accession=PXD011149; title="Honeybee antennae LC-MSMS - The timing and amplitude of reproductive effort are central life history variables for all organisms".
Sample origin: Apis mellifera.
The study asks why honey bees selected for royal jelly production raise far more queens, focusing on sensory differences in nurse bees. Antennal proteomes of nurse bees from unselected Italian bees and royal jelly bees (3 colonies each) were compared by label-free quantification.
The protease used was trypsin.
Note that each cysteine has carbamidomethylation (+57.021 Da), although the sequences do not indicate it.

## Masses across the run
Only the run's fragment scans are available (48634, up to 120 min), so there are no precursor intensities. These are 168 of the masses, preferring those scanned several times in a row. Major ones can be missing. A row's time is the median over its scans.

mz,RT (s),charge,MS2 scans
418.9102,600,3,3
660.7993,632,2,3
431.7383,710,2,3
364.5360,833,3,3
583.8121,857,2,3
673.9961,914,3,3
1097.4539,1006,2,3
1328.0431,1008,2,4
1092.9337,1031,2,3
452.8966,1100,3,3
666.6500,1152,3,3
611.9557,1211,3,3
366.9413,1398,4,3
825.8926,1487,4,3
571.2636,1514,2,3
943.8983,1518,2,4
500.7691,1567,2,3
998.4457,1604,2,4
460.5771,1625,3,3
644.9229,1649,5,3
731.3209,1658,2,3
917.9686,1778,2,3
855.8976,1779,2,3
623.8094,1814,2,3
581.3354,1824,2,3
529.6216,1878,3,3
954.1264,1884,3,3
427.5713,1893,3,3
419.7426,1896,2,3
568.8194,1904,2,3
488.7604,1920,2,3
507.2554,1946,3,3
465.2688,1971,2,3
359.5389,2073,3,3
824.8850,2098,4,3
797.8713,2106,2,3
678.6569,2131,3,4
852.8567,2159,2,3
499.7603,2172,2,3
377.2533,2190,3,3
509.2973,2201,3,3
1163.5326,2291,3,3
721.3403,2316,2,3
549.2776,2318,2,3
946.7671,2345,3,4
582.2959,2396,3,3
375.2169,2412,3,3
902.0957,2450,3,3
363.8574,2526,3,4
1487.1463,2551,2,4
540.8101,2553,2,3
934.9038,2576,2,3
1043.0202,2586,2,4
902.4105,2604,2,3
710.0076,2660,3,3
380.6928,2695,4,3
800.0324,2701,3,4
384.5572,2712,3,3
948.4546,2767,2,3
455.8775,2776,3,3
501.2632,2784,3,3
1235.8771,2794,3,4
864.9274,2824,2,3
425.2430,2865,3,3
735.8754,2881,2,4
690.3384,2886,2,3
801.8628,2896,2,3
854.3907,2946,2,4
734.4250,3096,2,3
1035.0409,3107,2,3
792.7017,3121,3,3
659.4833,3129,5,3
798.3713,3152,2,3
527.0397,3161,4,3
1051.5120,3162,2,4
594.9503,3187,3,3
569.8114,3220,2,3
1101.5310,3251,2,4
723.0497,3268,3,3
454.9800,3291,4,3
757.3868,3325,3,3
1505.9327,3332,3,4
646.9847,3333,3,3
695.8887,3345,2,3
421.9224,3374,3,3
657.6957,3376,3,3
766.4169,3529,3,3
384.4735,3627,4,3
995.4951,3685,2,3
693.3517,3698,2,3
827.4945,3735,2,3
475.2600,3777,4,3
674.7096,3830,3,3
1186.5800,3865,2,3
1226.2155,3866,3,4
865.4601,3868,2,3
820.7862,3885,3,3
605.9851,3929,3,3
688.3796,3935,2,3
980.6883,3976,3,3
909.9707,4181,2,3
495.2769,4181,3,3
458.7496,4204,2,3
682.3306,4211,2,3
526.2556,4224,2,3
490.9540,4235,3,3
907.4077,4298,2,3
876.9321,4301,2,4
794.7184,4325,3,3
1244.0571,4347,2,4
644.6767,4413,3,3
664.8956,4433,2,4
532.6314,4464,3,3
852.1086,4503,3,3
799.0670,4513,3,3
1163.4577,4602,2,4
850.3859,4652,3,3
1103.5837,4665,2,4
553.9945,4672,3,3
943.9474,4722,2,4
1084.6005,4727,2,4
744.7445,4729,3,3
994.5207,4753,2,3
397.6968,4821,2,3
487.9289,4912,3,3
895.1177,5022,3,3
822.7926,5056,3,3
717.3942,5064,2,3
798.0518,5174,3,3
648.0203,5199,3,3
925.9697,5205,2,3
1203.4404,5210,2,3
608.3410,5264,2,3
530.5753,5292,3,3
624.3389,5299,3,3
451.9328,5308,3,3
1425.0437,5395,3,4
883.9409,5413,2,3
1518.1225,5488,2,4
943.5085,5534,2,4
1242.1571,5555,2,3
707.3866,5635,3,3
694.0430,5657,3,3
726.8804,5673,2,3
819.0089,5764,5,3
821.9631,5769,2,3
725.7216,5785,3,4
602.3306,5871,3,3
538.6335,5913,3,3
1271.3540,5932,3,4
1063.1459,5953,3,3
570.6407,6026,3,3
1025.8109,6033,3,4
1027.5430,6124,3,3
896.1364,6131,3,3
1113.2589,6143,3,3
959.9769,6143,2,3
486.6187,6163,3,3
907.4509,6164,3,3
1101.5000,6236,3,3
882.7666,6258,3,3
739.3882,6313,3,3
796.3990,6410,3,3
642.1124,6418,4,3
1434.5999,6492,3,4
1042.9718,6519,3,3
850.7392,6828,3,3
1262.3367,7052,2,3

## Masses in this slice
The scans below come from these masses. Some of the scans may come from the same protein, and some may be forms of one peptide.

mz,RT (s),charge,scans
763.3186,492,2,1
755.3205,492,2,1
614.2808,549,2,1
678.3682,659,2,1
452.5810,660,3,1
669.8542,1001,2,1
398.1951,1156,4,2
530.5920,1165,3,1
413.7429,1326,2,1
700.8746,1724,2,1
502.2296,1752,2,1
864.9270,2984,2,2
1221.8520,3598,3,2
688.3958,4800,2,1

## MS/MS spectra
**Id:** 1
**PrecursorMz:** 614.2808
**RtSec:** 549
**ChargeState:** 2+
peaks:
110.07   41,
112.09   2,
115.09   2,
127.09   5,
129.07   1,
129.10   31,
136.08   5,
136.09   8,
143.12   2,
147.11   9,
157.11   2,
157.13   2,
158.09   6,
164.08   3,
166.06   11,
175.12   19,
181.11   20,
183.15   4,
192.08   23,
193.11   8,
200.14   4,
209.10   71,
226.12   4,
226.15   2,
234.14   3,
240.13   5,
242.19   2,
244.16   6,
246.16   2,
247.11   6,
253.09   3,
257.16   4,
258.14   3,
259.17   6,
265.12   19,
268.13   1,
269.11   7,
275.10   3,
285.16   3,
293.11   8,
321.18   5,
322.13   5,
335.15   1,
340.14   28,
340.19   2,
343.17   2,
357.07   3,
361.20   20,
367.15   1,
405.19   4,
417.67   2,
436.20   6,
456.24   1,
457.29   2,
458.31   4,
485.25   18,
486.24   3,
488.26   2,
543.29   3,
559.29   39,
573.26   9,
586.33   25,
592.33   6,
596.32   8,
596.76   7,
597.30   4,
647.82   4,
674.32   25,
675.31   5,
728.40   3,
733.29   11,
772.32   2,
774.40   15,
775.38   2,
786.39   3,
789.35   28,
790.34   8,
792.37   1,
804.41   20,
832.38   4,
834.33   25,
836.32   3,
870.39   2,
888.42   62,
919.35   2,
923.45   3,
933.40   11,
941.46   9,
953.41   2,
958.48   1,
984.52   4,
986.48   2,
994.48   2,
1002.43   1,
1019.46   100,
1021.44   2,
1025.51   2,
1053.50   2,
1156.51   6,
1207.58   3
Top candidate: AHMVDDAQNAR 99%
Protein: Heterogeneous nuclear ribonucleoprotein A1, A2/B1 homolog isoform X1 (552027, A0A7M7GPH2)
Identified fragments: 175.12 = y1; 246.16 = y2; 488.26 = y4; 559.29 = y5; 674.32 = y6; 789.35 = y7; 888.42 = y8; 1019.46 = y9; 1156.51 = y10; 209.10 = b2; 340.14 = b3; 157.11 = y1-H2O; 158.09 = y1-NH3; 343.17 = y3-NH3; 772.32 = y7-NH3; 436.20 = y8-NH3²⁺; 1002.43 = y9-NH3; 322.13 = b3-H2O; 181.11 = a2; 269.11 = internal-HM; 110.07 = imm. H; 112.09 = imm. R-NH3

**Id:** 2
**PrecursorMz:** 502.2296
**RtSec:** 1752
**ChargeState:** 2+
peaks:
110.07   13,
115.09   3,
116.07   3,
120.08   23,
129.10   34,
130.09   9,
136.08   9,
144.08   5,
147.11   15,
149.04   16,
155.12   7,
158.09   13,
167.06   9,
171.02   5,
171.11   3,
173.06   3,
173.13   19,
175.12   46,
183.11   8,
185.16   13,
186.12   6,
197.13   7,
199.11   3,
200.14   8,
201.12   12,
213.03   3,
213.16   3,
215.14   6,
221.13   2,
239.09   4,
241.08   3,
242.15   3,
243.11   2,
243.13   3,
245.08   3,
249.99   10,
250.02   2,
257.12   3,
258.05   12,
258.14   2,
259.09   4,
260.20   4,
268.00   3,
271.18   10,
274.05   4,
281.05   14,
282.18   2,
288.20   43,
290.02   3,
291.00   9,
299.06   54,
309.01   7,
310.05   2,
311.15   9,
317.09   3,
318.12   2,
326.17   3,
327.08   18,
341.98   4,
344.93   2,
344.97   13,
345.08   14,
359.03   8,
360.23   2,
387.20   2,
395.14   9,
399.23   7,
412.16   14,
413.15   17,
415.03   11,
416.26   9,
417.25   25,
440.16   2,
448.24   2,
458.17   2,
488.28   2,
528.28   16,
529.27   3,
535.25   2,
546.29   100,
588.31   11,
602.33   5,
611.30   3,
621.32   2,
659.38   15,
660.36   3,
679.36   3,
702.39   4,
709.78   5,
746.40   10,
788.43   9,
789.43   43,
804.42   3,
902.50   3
Top candidate: no confident match

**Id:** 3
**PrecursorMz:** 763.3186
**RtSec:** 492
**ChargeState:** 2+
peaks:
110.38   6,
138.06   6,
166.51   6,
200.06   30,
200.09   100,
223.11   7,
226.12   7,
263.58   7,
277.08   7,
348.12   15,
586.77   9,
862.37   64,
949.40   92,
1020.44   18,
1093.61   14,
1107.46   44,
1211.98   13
Top candidate: AEM[Oxidation]ASASGGGGGSGGGGSR 90%
Protein: Heterogeneous nuclear ribonucleoprotein A1, A2/B1 homolog isoform X1 (552027, A0A7M7GPH2)
Identified fragments: 862.37 = y12; 949.40 = y13; 1020.44 = y14; 1107.46 = y15; 348.12 = b3; 277.08 = internal-EM[Oxidation]

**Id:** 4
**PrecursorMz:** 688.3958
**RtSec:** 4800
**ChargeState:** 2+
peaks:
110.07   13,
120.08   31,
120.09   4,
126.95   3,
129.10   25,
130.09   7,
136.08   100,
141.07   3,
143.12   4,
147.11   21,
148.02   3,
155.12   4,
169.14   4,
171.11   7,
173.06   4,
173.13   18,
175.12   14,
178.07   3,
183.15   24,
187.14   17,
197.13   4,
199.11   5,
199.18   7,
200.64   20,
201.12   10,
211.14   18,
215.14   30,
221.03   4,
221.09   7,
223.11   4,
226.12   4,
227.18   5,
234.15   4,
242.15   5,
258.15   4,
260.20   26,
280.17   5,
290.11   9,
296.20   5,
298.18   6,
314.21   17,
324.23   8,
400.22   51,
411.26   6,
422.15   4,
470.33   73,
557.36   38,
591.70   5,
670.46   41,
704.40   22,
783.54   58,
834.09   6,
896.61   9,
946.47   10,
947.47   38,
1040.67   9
Top candidate: GDYGSILLSPILK 99%
Protein: Beta-galactosidase (LOC725756, A0A7M7FYN8)
Identified fragments: 147.11 = y1; 260.20 = y2; 470.33 = y4; 557.36 = y5; 670.46 = y6; 783.54 = y7; 896.61 = y8; 1040.67 = y10; 173.06 = b2; 129.10 = y1-H2O; 130.09 = y1-NH3; 173.13 = internal-SI-CO; 183.15 = internal-PI-CO; 199.18 = internal-IL-CO; 201.12 = internal-SI; 211.14 = internal-PI; 221.09 = internal-YG; 227.18 = internal-IL; 258.15 = internal-GSI; 280.17 = internal-LSP-H2O; 296.20 = internal-SIL-H2O; 298.18 = internal-LSP; 314.21 = internal-SIL; 324.23 = internal-PIL; 411.26 = internal-LLSP; 136.08 = imm. Y

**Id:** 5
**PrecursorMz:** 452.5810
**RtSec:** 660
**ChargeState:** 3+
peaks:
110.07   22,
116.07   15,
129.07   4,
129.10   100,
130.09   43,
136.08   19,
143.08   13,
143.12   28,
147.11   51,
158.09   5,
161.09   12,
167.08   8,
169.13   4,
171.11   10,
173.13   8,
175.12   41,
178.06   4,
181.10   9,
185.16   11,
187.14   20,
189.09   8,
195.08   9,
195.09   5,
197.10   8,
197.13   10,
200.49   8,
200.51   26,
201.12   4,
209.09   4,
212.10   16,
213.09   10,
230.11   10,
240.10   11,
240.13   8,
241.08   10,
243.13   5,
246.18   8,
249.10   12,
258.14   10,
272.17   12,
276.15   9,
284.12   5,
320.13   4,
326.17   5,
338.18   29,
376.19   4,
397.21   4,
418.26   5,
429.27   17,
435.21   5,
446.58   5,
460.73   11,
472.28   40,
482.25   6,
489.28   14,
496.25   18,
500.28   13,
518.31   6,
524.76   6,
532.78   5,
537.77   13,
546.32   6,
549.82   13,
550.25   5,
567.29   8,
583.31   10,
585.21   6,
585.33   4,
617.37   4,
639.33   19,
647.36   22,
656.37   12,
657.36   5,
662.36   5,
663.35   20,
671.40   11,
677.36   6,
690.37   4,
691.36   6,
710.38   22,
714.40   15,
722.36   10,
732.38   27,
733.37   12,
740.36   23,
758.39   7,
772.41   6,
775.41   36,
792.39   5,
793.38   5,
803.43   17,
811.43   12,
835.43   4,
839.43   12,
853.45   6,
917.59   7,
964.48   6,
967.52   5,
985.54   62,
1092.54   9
Top candidate: QEIGRPEAGATVK 99%
Protein: Heterogeneous nuclear ribonucleoprotein A1, A2/B1 homolog isoform X1 (552027, A0A7M7GPH2)
Identified fragments: 147.11 = y1; 246.18 = y2; 418.26 = y4; 546.32 = y6; 338.18 = y7²⁺; 772.41 = y8; 985.54 = y10; 549.82 = y11²⁺; 129.10 = y1-H2O; 130.09 = y1-NH3; 201.12 = y4-NH3²⁺; 657.36 = y7-H2O; 967.52 = y10-H2O; 240.10 = b2-H2O; 241.08 = b2-NH3; 567.29 = b5-NH3; 663.35 = b6-H2O; 792.39 = b7-H2O; 793.38 = b7-NH3; 460.73 = b9-H2O²⁺; 496.25 = b10-H2O²⁺; 1092.54 = b11-H2O; 230.11 = a2; 446.58 = precursor-H2O³⁺

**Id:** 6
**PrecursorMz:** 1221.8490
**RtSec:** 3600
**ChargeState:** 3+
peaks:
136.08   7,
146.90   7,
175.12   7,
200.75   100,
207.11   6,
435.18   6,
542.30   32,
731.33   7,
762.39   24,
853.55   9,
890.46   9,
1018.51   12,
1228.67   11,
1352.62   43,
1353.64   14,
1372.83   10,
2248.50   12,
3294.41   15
Top candidate: GGGWGGQGGQGGYNSGGNWSNDNFGGGYQQGYGGGPVR 60%
Protein: Heterogeneous nuclear ribonucleoprotein A1, A2/B1 homolog isoform X1 (552027, A0A7M7GPH2), if the peptide is right
Identified fragments: 175.12 = y1; 542.30 = y6; 762.39 = y8; 890.46 = y9; 1018.51 = y10; 1352.62 = y14; 136.08 = imm. Y

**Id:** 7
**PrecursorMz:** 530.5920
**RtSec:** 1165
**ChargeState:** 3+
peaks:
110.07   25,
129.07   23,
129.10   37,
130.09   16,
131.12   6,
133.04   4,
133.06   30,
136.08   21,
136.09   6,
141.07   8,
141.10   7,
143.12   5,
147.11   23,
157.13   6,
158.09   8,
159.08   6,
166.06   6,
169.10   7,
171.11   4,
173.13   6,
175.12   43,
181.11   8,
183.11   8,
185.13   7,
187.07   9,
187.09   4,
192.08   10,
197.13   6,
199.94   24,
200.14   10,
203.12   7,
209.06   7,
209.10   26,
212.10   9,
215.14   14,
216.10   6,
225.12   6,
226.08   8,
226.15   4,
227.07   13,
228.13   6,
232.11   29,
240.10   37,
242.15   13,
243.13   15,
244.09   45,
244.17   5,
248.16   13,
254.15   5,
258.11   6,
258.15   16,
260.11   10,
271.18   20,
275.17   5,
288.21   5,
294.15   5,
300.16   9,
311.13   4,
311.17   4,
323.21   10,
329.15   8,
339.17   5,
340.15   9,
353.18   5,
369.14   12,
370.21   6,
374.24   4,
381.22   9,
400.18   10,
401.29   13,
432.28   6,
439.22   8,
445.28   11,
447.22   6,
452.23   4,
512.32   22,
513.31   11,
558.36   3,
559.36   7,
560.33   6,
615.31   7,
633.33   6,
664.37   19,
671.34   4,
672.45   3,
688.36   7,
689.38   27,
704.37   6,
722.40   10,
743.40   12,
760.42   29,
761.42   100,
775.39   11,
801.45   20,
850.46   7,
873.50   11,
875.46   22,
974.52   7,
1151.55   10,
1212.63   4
Against scan 1, this peptide measures about 362.21 Da heavier. Shared peaks include scan 1's b2 and b3. Shifted by that mass: scan 1's y4 to 850.46 (y7 here), y7 to 1151.55 (y10 here).
Top candidate: AHMVDDAQNARPHK 90%
Protein: Heterogeneous nuclear ribonucleoprotein A1, A2/B1 homolog isoform X1 (552027, A0A7M7GPH2)
Identified fragments: 147.11 = y1; 381.22 = y3; 722.40 = y6; 850.46 = y7; 1151.55 = y10; 209.10 = b2; 340.15 = b3; 439.22 = b4; 129.10 = y1-H2O; 130.09 = y1-NH3; 181.11 = a2; 110.07 = imm. H

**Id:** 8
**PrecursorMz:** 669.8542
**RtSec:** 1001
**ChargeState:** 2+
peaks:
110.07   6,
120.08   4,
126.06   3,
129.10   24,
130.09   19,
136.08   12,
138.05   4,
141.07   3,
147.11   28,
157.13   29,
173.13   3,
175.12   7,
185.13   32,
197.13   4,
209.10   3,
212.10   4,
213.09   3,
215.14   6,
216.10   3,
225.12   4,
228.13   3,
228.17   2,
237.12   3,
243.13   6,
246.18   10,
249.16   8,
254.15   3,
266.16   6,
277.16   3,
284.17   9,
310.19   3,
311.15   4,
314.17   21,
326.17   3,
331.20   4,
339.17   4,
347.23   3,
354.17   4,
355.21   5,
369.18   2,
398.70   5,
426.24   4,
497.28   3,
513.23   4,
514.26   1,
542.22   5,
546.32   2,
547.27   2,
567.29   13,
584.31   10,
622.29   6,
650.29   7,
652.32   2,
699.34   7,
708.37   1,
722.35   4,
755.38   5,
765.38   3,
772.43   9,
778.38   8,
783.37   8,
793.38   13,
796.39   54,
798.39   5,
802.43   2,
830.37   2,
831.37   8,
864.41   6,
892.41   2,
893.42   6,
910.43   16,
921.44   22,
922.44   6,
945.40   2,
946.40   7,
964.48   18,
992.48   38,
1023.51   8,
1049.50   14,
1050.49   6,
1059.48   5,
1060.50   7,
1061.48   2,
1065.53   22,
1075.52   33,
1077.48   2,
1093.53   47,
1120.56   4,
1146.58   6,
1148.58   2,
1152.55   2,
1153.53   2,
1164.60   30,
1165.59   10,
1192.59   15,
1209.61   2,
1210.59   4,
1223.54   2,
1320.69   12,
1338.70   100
Against scan 5, the neutral mass is about 17.03 Da lighter. The peaks in common include that scan's y1, y2 and y6.
Top candidate: [Gln->pyro-Glu]-QEIGRPEAGATVK 98%
Protein: Heterogeneous nuclear ribonucleoprotein A1, A2/B1 homolog isoform X1 (552027, A0A7M7GPH2)
Identified fragments: 147.11 = y1; 246.18 = y2; 347.23 = y3; 546.32 = y6; 354.17 = b3; 567.29 = b5; 793.38 = b7; 864.41 = b8; 921.44 = b9; 992.48 = b10; 1093.53 = b11; 547.27 = b11²⁺; 1192.59 = b12; 129.10 = y1-H2O; 130.09 = y1-NH3; 228.17 = y2-H2O; 1075.52 = b11-H2O; 213.09 = a2; 326.17 = a3; 964.48 = a10; 1065.53 = a11; 1164.60 = a12; 1338.70 = precursor

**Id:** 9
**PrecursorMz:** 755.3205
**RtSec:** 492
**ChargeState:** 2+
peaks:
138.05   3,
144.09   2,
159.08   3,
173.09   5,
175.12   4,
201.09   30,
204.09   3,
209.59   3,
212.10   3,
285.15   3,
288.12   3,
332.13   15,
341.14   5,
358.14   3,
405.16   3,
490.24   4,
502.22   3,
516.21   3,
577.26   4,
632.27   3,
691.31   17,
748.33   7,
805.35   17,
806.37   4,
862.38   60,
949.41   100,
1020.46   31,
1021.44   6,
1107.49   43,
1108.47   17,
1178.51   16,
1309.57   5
Relative to scan 3, this peptide measures about 16.00 Da lighter. The peaks in common include scan 3's y12, y13, y14 and y15. Moved by the same mass: scan 3's b3 to 332.13.
Top candidate: AEMASASGGGGGSGGGGSR 99%
Protein: Heterogeneous nuclear ribonucleoprotein A1, A2/B1 homolog isoform X1 (552027, A0A7M7GPH2)
Identified fragments: 175.12 = y1; 490.24 = y6; 577.26 = y7; 691.31 = y9; 748.33 = y10; 805.35 = y11; 862.38 = y12; 949.41 = y13; 1020.46 = y14; 1107.49 = y15; 1178.51 = y16; 1309.57 = y17; 201.09 = b2; 332.13 = b3; 173.09 = a2; 159.08 = internal-AS

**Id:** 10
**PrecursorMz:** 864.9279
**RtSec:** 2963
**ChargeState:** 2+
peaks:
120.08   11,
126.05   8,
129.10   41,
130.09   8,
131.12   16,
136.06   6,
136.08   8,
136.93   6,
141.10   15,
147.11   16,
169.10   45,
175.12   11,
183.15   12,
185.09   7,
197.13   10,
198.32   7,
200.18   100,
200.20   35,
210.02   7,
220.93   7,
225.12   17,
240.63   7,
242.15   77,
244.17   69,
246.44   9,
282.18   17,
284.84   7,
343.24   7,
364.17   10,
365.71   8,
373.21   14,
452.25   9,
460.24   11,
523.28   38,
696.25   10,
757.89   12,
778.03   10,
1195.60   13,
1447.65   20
Top candidate: not identified

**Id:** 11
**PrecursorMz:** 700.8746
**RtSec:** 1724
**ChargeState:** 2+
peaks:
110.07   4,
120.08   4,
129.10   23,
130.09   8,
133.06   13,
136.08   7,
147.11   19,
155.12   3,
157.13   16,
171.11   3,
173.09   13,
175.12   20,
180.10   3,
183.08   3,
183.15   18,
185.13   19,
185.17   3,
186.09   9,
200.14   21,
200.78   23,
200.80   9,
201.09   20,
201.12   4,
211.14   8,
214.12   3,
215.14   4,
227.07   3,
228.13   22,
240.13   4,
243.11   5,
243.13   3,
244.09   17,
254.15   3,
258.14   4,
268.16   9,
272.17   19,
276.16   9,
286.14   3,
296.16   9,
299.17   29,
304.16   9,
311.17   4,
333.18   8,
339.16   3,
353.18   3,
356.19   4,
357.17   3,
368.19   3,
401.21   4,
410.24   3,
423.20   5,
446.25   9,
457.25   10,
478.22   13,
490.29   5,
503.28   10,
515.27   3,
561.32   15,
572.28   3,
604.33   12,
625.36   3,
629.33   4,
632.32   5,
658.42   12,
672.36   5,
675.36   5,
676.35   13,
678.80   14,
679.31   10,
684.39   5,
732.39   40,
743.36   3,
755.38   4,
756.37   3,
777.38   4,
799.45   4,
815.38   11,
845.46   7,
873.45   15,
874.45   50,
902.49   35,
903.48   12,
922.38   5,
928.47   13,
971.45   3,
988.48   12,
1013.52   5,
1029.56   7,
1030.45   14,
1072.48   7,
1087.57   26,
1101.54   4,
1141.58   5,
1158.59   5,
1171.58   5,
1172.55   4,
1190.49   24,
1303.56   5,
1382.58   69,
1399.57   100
Top candidate: EAIGQGLGATGLGEK 99%
Protein: Aquaporin AQPAn.G isoform X1 (552149, A0A7M7RCV8)
Identified fragments: 147.11 = y1; 276.16 = y2; 333.18 = y3; 503.28 = y5; 604.33 = y6; 675.36 = y7; 732.39 = y8; 845.46 = y9; 902.49 = y10; 1087.57 = y12; 201.09 = b2; 129.10 = y1-H2O; 130.09 = y1-NH3; 258.14 = y2-H2O; 1013.52 = y11-NH3; 183.08 = b2-H2O; 296.16 = b3-H2O; 353.18 = b4-H2O; 173.09 = a2; 228.13 = internal-GLG; 243.11 = internal-GQG; 299.17 = internal-IGQ; 356.19 = internal-IGQG

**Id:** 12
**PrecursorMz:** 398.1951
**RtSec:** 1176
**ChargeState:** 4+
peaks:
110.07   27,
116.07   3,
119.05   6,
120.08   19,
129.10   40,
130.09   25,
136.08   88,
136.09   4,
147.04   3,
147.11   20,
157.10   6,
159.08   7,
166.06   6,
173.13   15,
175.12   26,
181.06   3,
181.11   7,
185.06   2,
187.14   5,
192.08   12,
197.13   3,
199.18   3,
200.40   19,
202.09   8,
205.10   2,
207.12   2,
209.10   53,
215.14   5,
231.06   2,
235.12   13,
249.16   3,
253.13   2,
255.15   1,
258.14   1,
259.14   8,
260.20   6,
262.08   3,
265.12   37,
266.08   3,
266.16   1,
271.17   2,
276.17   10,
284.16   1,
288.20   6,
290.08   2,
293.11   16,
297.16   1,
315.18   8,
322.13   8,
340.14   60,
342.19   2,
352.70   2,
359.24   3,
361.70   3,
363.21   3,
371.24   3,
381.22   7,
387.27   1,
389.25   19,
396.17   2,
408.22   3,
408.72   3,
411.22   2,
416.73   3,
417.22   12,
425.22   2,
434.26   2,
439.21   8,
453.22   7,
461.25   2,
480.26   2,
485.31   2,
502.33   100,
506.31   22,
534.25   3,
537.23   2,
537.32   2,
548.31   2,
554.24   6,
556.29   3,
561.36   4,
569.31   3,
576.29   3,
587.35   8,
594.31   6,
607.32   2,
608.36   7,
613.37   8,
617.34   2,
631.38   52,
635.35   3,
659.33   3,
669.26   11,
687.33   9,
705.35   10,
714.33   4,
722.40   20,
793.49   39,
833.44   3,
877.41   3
Same neutral mass as scan 7, in a different charge state and at about the same time. The peaks in common include that scan's b2, b3, b4, y1, y3 and y6.
Top candidate: AHMVDDAQNARPHK 99%
Protein: Heterogeneous nuclear ribonucleoprotein A1, A2/B1 homolog isoform X1 (552027, A0A7M7GPH2)
Identified fragments: 147.11 = y1; 381.22 = y3; 537.32 = y4; 608.36 = y5; 722.40 = y6; 361.70 = y6²⁺; 284.16 = y7³⁺; 461.25 = y8²⁺; 576.29 = y10²⁺; 209.10 = b2; 340.14 = b3; 439.21 = b4; 554.24 = b5; 669.26 = b6; 129.10 = y1-H2O; 130.09 = y1-NH3; 266.16 = y2-H2O; 363.21 = y3-H2O; 833.44 = y7-NH3; 417.22 = y7-NH3²⁺; 322.13 = b3-H2O; 181.11 = a2; 411.22 = a4; 342.19 = internal-NAR; 110.07 = imm. H

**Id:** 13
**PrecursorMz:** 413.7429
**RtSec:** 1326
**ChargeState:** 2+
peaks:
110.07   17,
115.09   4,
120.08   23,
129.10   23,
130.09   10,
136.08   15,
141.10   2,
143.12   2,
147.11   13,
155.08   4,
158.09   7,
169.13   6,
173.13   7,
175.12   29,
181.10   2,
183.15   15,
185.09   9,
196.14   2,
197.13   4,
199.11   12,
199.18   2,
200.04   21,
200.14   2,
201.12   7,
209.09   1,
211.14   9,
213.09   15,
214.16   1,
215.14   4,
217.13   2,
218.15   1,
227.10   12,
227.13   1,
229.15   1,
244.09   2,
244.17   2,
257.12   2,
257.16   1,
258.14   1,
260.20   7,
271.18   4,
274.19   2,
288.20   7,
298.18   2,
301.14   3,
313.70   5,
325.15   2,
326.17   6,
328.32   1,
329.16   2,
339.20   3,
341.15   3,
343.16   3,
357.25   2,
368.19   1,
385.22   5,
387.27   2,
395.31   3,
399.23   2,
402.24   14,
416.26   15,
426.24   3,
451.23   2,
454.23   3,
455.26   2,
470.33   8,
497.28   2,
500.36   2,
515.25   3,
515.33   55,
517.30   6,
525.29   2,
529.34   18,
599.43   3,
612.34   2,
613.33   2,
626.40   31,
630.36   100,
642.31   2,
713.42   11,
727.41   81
Top candidate: VPDINLR 99%
Protein: Beta-galactosidase (LOC725756, A0A7M7FYN8)
Identified fragments: 175.12 = y1; 288.20 = y2; 402.24 = y3; 515.33 = y4; 630.36 = y5; 727.41 = y6; 197.13 = b2; 158.09 = y1-NH3; 271.18 = y2-NH3; 385.22 = y3-NH3; 612.34 = y5-H2O; 613.33 = y5-NH3; 169.13 = a2; 185.09 = internal-PD-CO; 213.09 = internal-PD; 326.17 = internal-PDI; 343.16 = internal-DIN

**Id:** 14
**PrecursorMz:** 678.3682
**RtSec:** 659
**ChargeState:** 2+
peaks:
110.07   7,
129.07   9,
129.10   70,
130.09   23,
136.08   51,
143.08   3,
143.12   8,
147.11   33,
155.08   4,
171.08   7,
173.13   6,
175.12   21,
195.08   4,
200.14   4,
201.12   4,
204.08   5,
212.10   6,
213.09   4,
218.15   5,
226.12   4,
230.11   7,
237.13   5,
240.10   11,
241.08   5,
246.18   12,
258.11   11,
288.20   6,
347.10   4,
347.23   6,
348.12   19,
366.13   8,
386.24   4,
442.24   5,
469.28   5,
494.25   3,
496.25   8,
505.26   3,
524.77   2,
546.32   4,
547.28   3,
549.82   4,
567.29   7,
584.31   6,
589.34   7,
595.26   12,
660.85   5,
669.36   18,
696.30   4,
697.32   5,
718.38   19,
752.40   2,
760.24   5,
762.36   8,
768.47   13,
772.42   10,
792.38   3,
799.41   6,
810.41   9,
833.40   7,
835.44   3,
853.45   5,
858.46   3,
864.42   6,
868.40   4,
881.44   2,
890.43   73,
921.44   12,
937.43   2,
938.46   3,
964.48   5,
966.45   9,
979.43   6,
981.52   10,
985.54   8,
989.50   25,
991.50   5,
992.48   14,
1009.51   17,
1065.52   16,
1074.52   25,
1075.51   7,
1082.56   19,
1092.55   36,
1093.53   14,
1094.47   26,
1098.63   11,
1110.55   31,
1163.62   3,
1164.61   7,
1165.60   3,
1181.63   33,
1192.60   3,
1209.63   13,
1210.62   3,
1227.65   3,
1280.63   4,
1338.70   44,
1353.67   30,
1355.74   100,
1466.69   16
The same neutral mass as scan 5, at another charge and at about the same time. Recurring here: that scan's y1, y2, y6, y8, y10 and y11²⁺.
Top candidate: QEIGRPEAGATVK 99%
Protein: Heterogeneous nuclear ribonucleoprotein A1, A2/B1 homolog isoform X1 (552027, A0A7M7GPH2)
Identified fragments: 147.11 = y1; 246.18 = y2; 347.23 = y3; 546.32 = y6; 772.42 = y8; 985.54 = y10; 1098.63 = y11; 549.82 = y11²⁺; 258.11 = b2; 584.31 = b5; 810.41 = b7; 881.44 = b8; 938.46 = b9; 1009.51 = b10; 505.26 = b10²⁺; 1110.55 = b11; 1209.63 = b12; 129.10 = y1-H2O; 130.09 = y1-NH3; 240.10 = b2-H2O; 241.08 = b2-NH3; 567.29 = b5-NH3; 864.42 = b8-NH3; 921.44 = b9-NH3; 991.50 = b10-H2O; 992.48 = b10-NH3; 496.25 = b10-H2O²⁺; 1092.55 = b11-H2O; 1093.53 = b11-NH3; 547.28 = b11-NH3²⁺; 1192.60 = b12-NH3; 230.11 = a2; 853.45 = a8; 1082.56 = a11; 1181.63 = a12; 669.36 = precursor-H2O²⁺; 1355.74 = precursor

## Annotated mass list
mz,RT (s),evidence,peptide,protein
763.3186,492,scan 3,AEM[Oxidation]ASASGGGGGSGGGGSR,"Heterogeneous nuclear ribonucleoprotein A1, A2/B1 homolog isoform X1 (A0A7M7GPH2)"
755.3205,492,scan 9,AEMASASGGGGGSGGGGSR,"Heterogeneous nuclear ribonucleoprotein A1, A2/B1 homolog isoform X1 (A0A7M7GPH2)"
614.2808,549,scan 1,AHMVDDAQNAR,"Heterogeneous nuclear ribonucleoprotein A1, A2/B1 homolog isoform X1 (A0A7M7GPH2)"
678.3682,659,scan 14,QEIGRPEAGATVK,"Heterogeneous nuclear ribonucleoprotein A1, A2/B1 homolog isoform X1 (A0A7M7GPH2)"
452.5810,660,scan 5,QEIGRPEAGATVK,"Heterogeneous nuclear ribonucleoprotein A1, A2/B1 homolog isoform X1 (A0A7M7GPH2)"
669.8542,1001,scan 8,[Gln->pyro-Glu]-QEIGRPEAGATVK,"Heterogeneous nuclear ribonucleoprotein A1, A2/B1 homolog isoform X1 (A0A7M7GPH2)"
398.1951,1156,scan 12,AHMVDDAQNARPHK,"Heterogeneous nuclear ribonucleoprotein A1, A2/B1 homolog isoform X1 (A0A7M7GPH2)"
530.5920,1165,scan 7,AHMVDDAQNARPHK,"Heterogeneous nuclear ribonucleoprotein A1, A2/B1 homolog isoform X1 (A0A7M7GPH2)"
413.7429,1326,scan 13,VPDINLR,Beta-galactosidase (A0A7M7FYN8)
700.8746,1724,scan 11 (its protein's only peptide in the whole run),EAIGQGLGATGLGEK,Aquaporin AQPAn.G isoform X1 (A0A7M7RCV8) (rests on one peptide)
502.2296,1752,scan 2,unassigned,-
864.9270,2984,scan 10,unassigned,-
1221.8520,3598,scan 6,GGGWGGQGGQGGYNSGGNWSNDNFGGGYQQGYGGGPVR (uncertain),"Heterogeneous nuclear ribonucleoprotein A1, A2/B1 homolog isoform X1 (A0A7M7GPH2), if the peptide is right"
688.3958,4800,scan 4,GDYGSILLSPILK,Beta-galactosidase (A0A7M7FYN8)

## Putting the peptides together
- Scans 1, 3, 5, 7, 8, 9, 12 and 14: 4 peptides of Heterogeneous nuclear ribonucleoprotein A1, A2/B1 homolog isoform X1 (552027, A0A7M7GPH2). These scans cover residues 68-81, 96-108 and 187-205 of its 380 residues. Scan 6 may belong here too.
- Scans 4 and 13: 2 peptides of Beta-galactosidase (LOC725756, A0A7M7FYN8). These scans cover residues 143-149 and 375-387 of its 644 residues.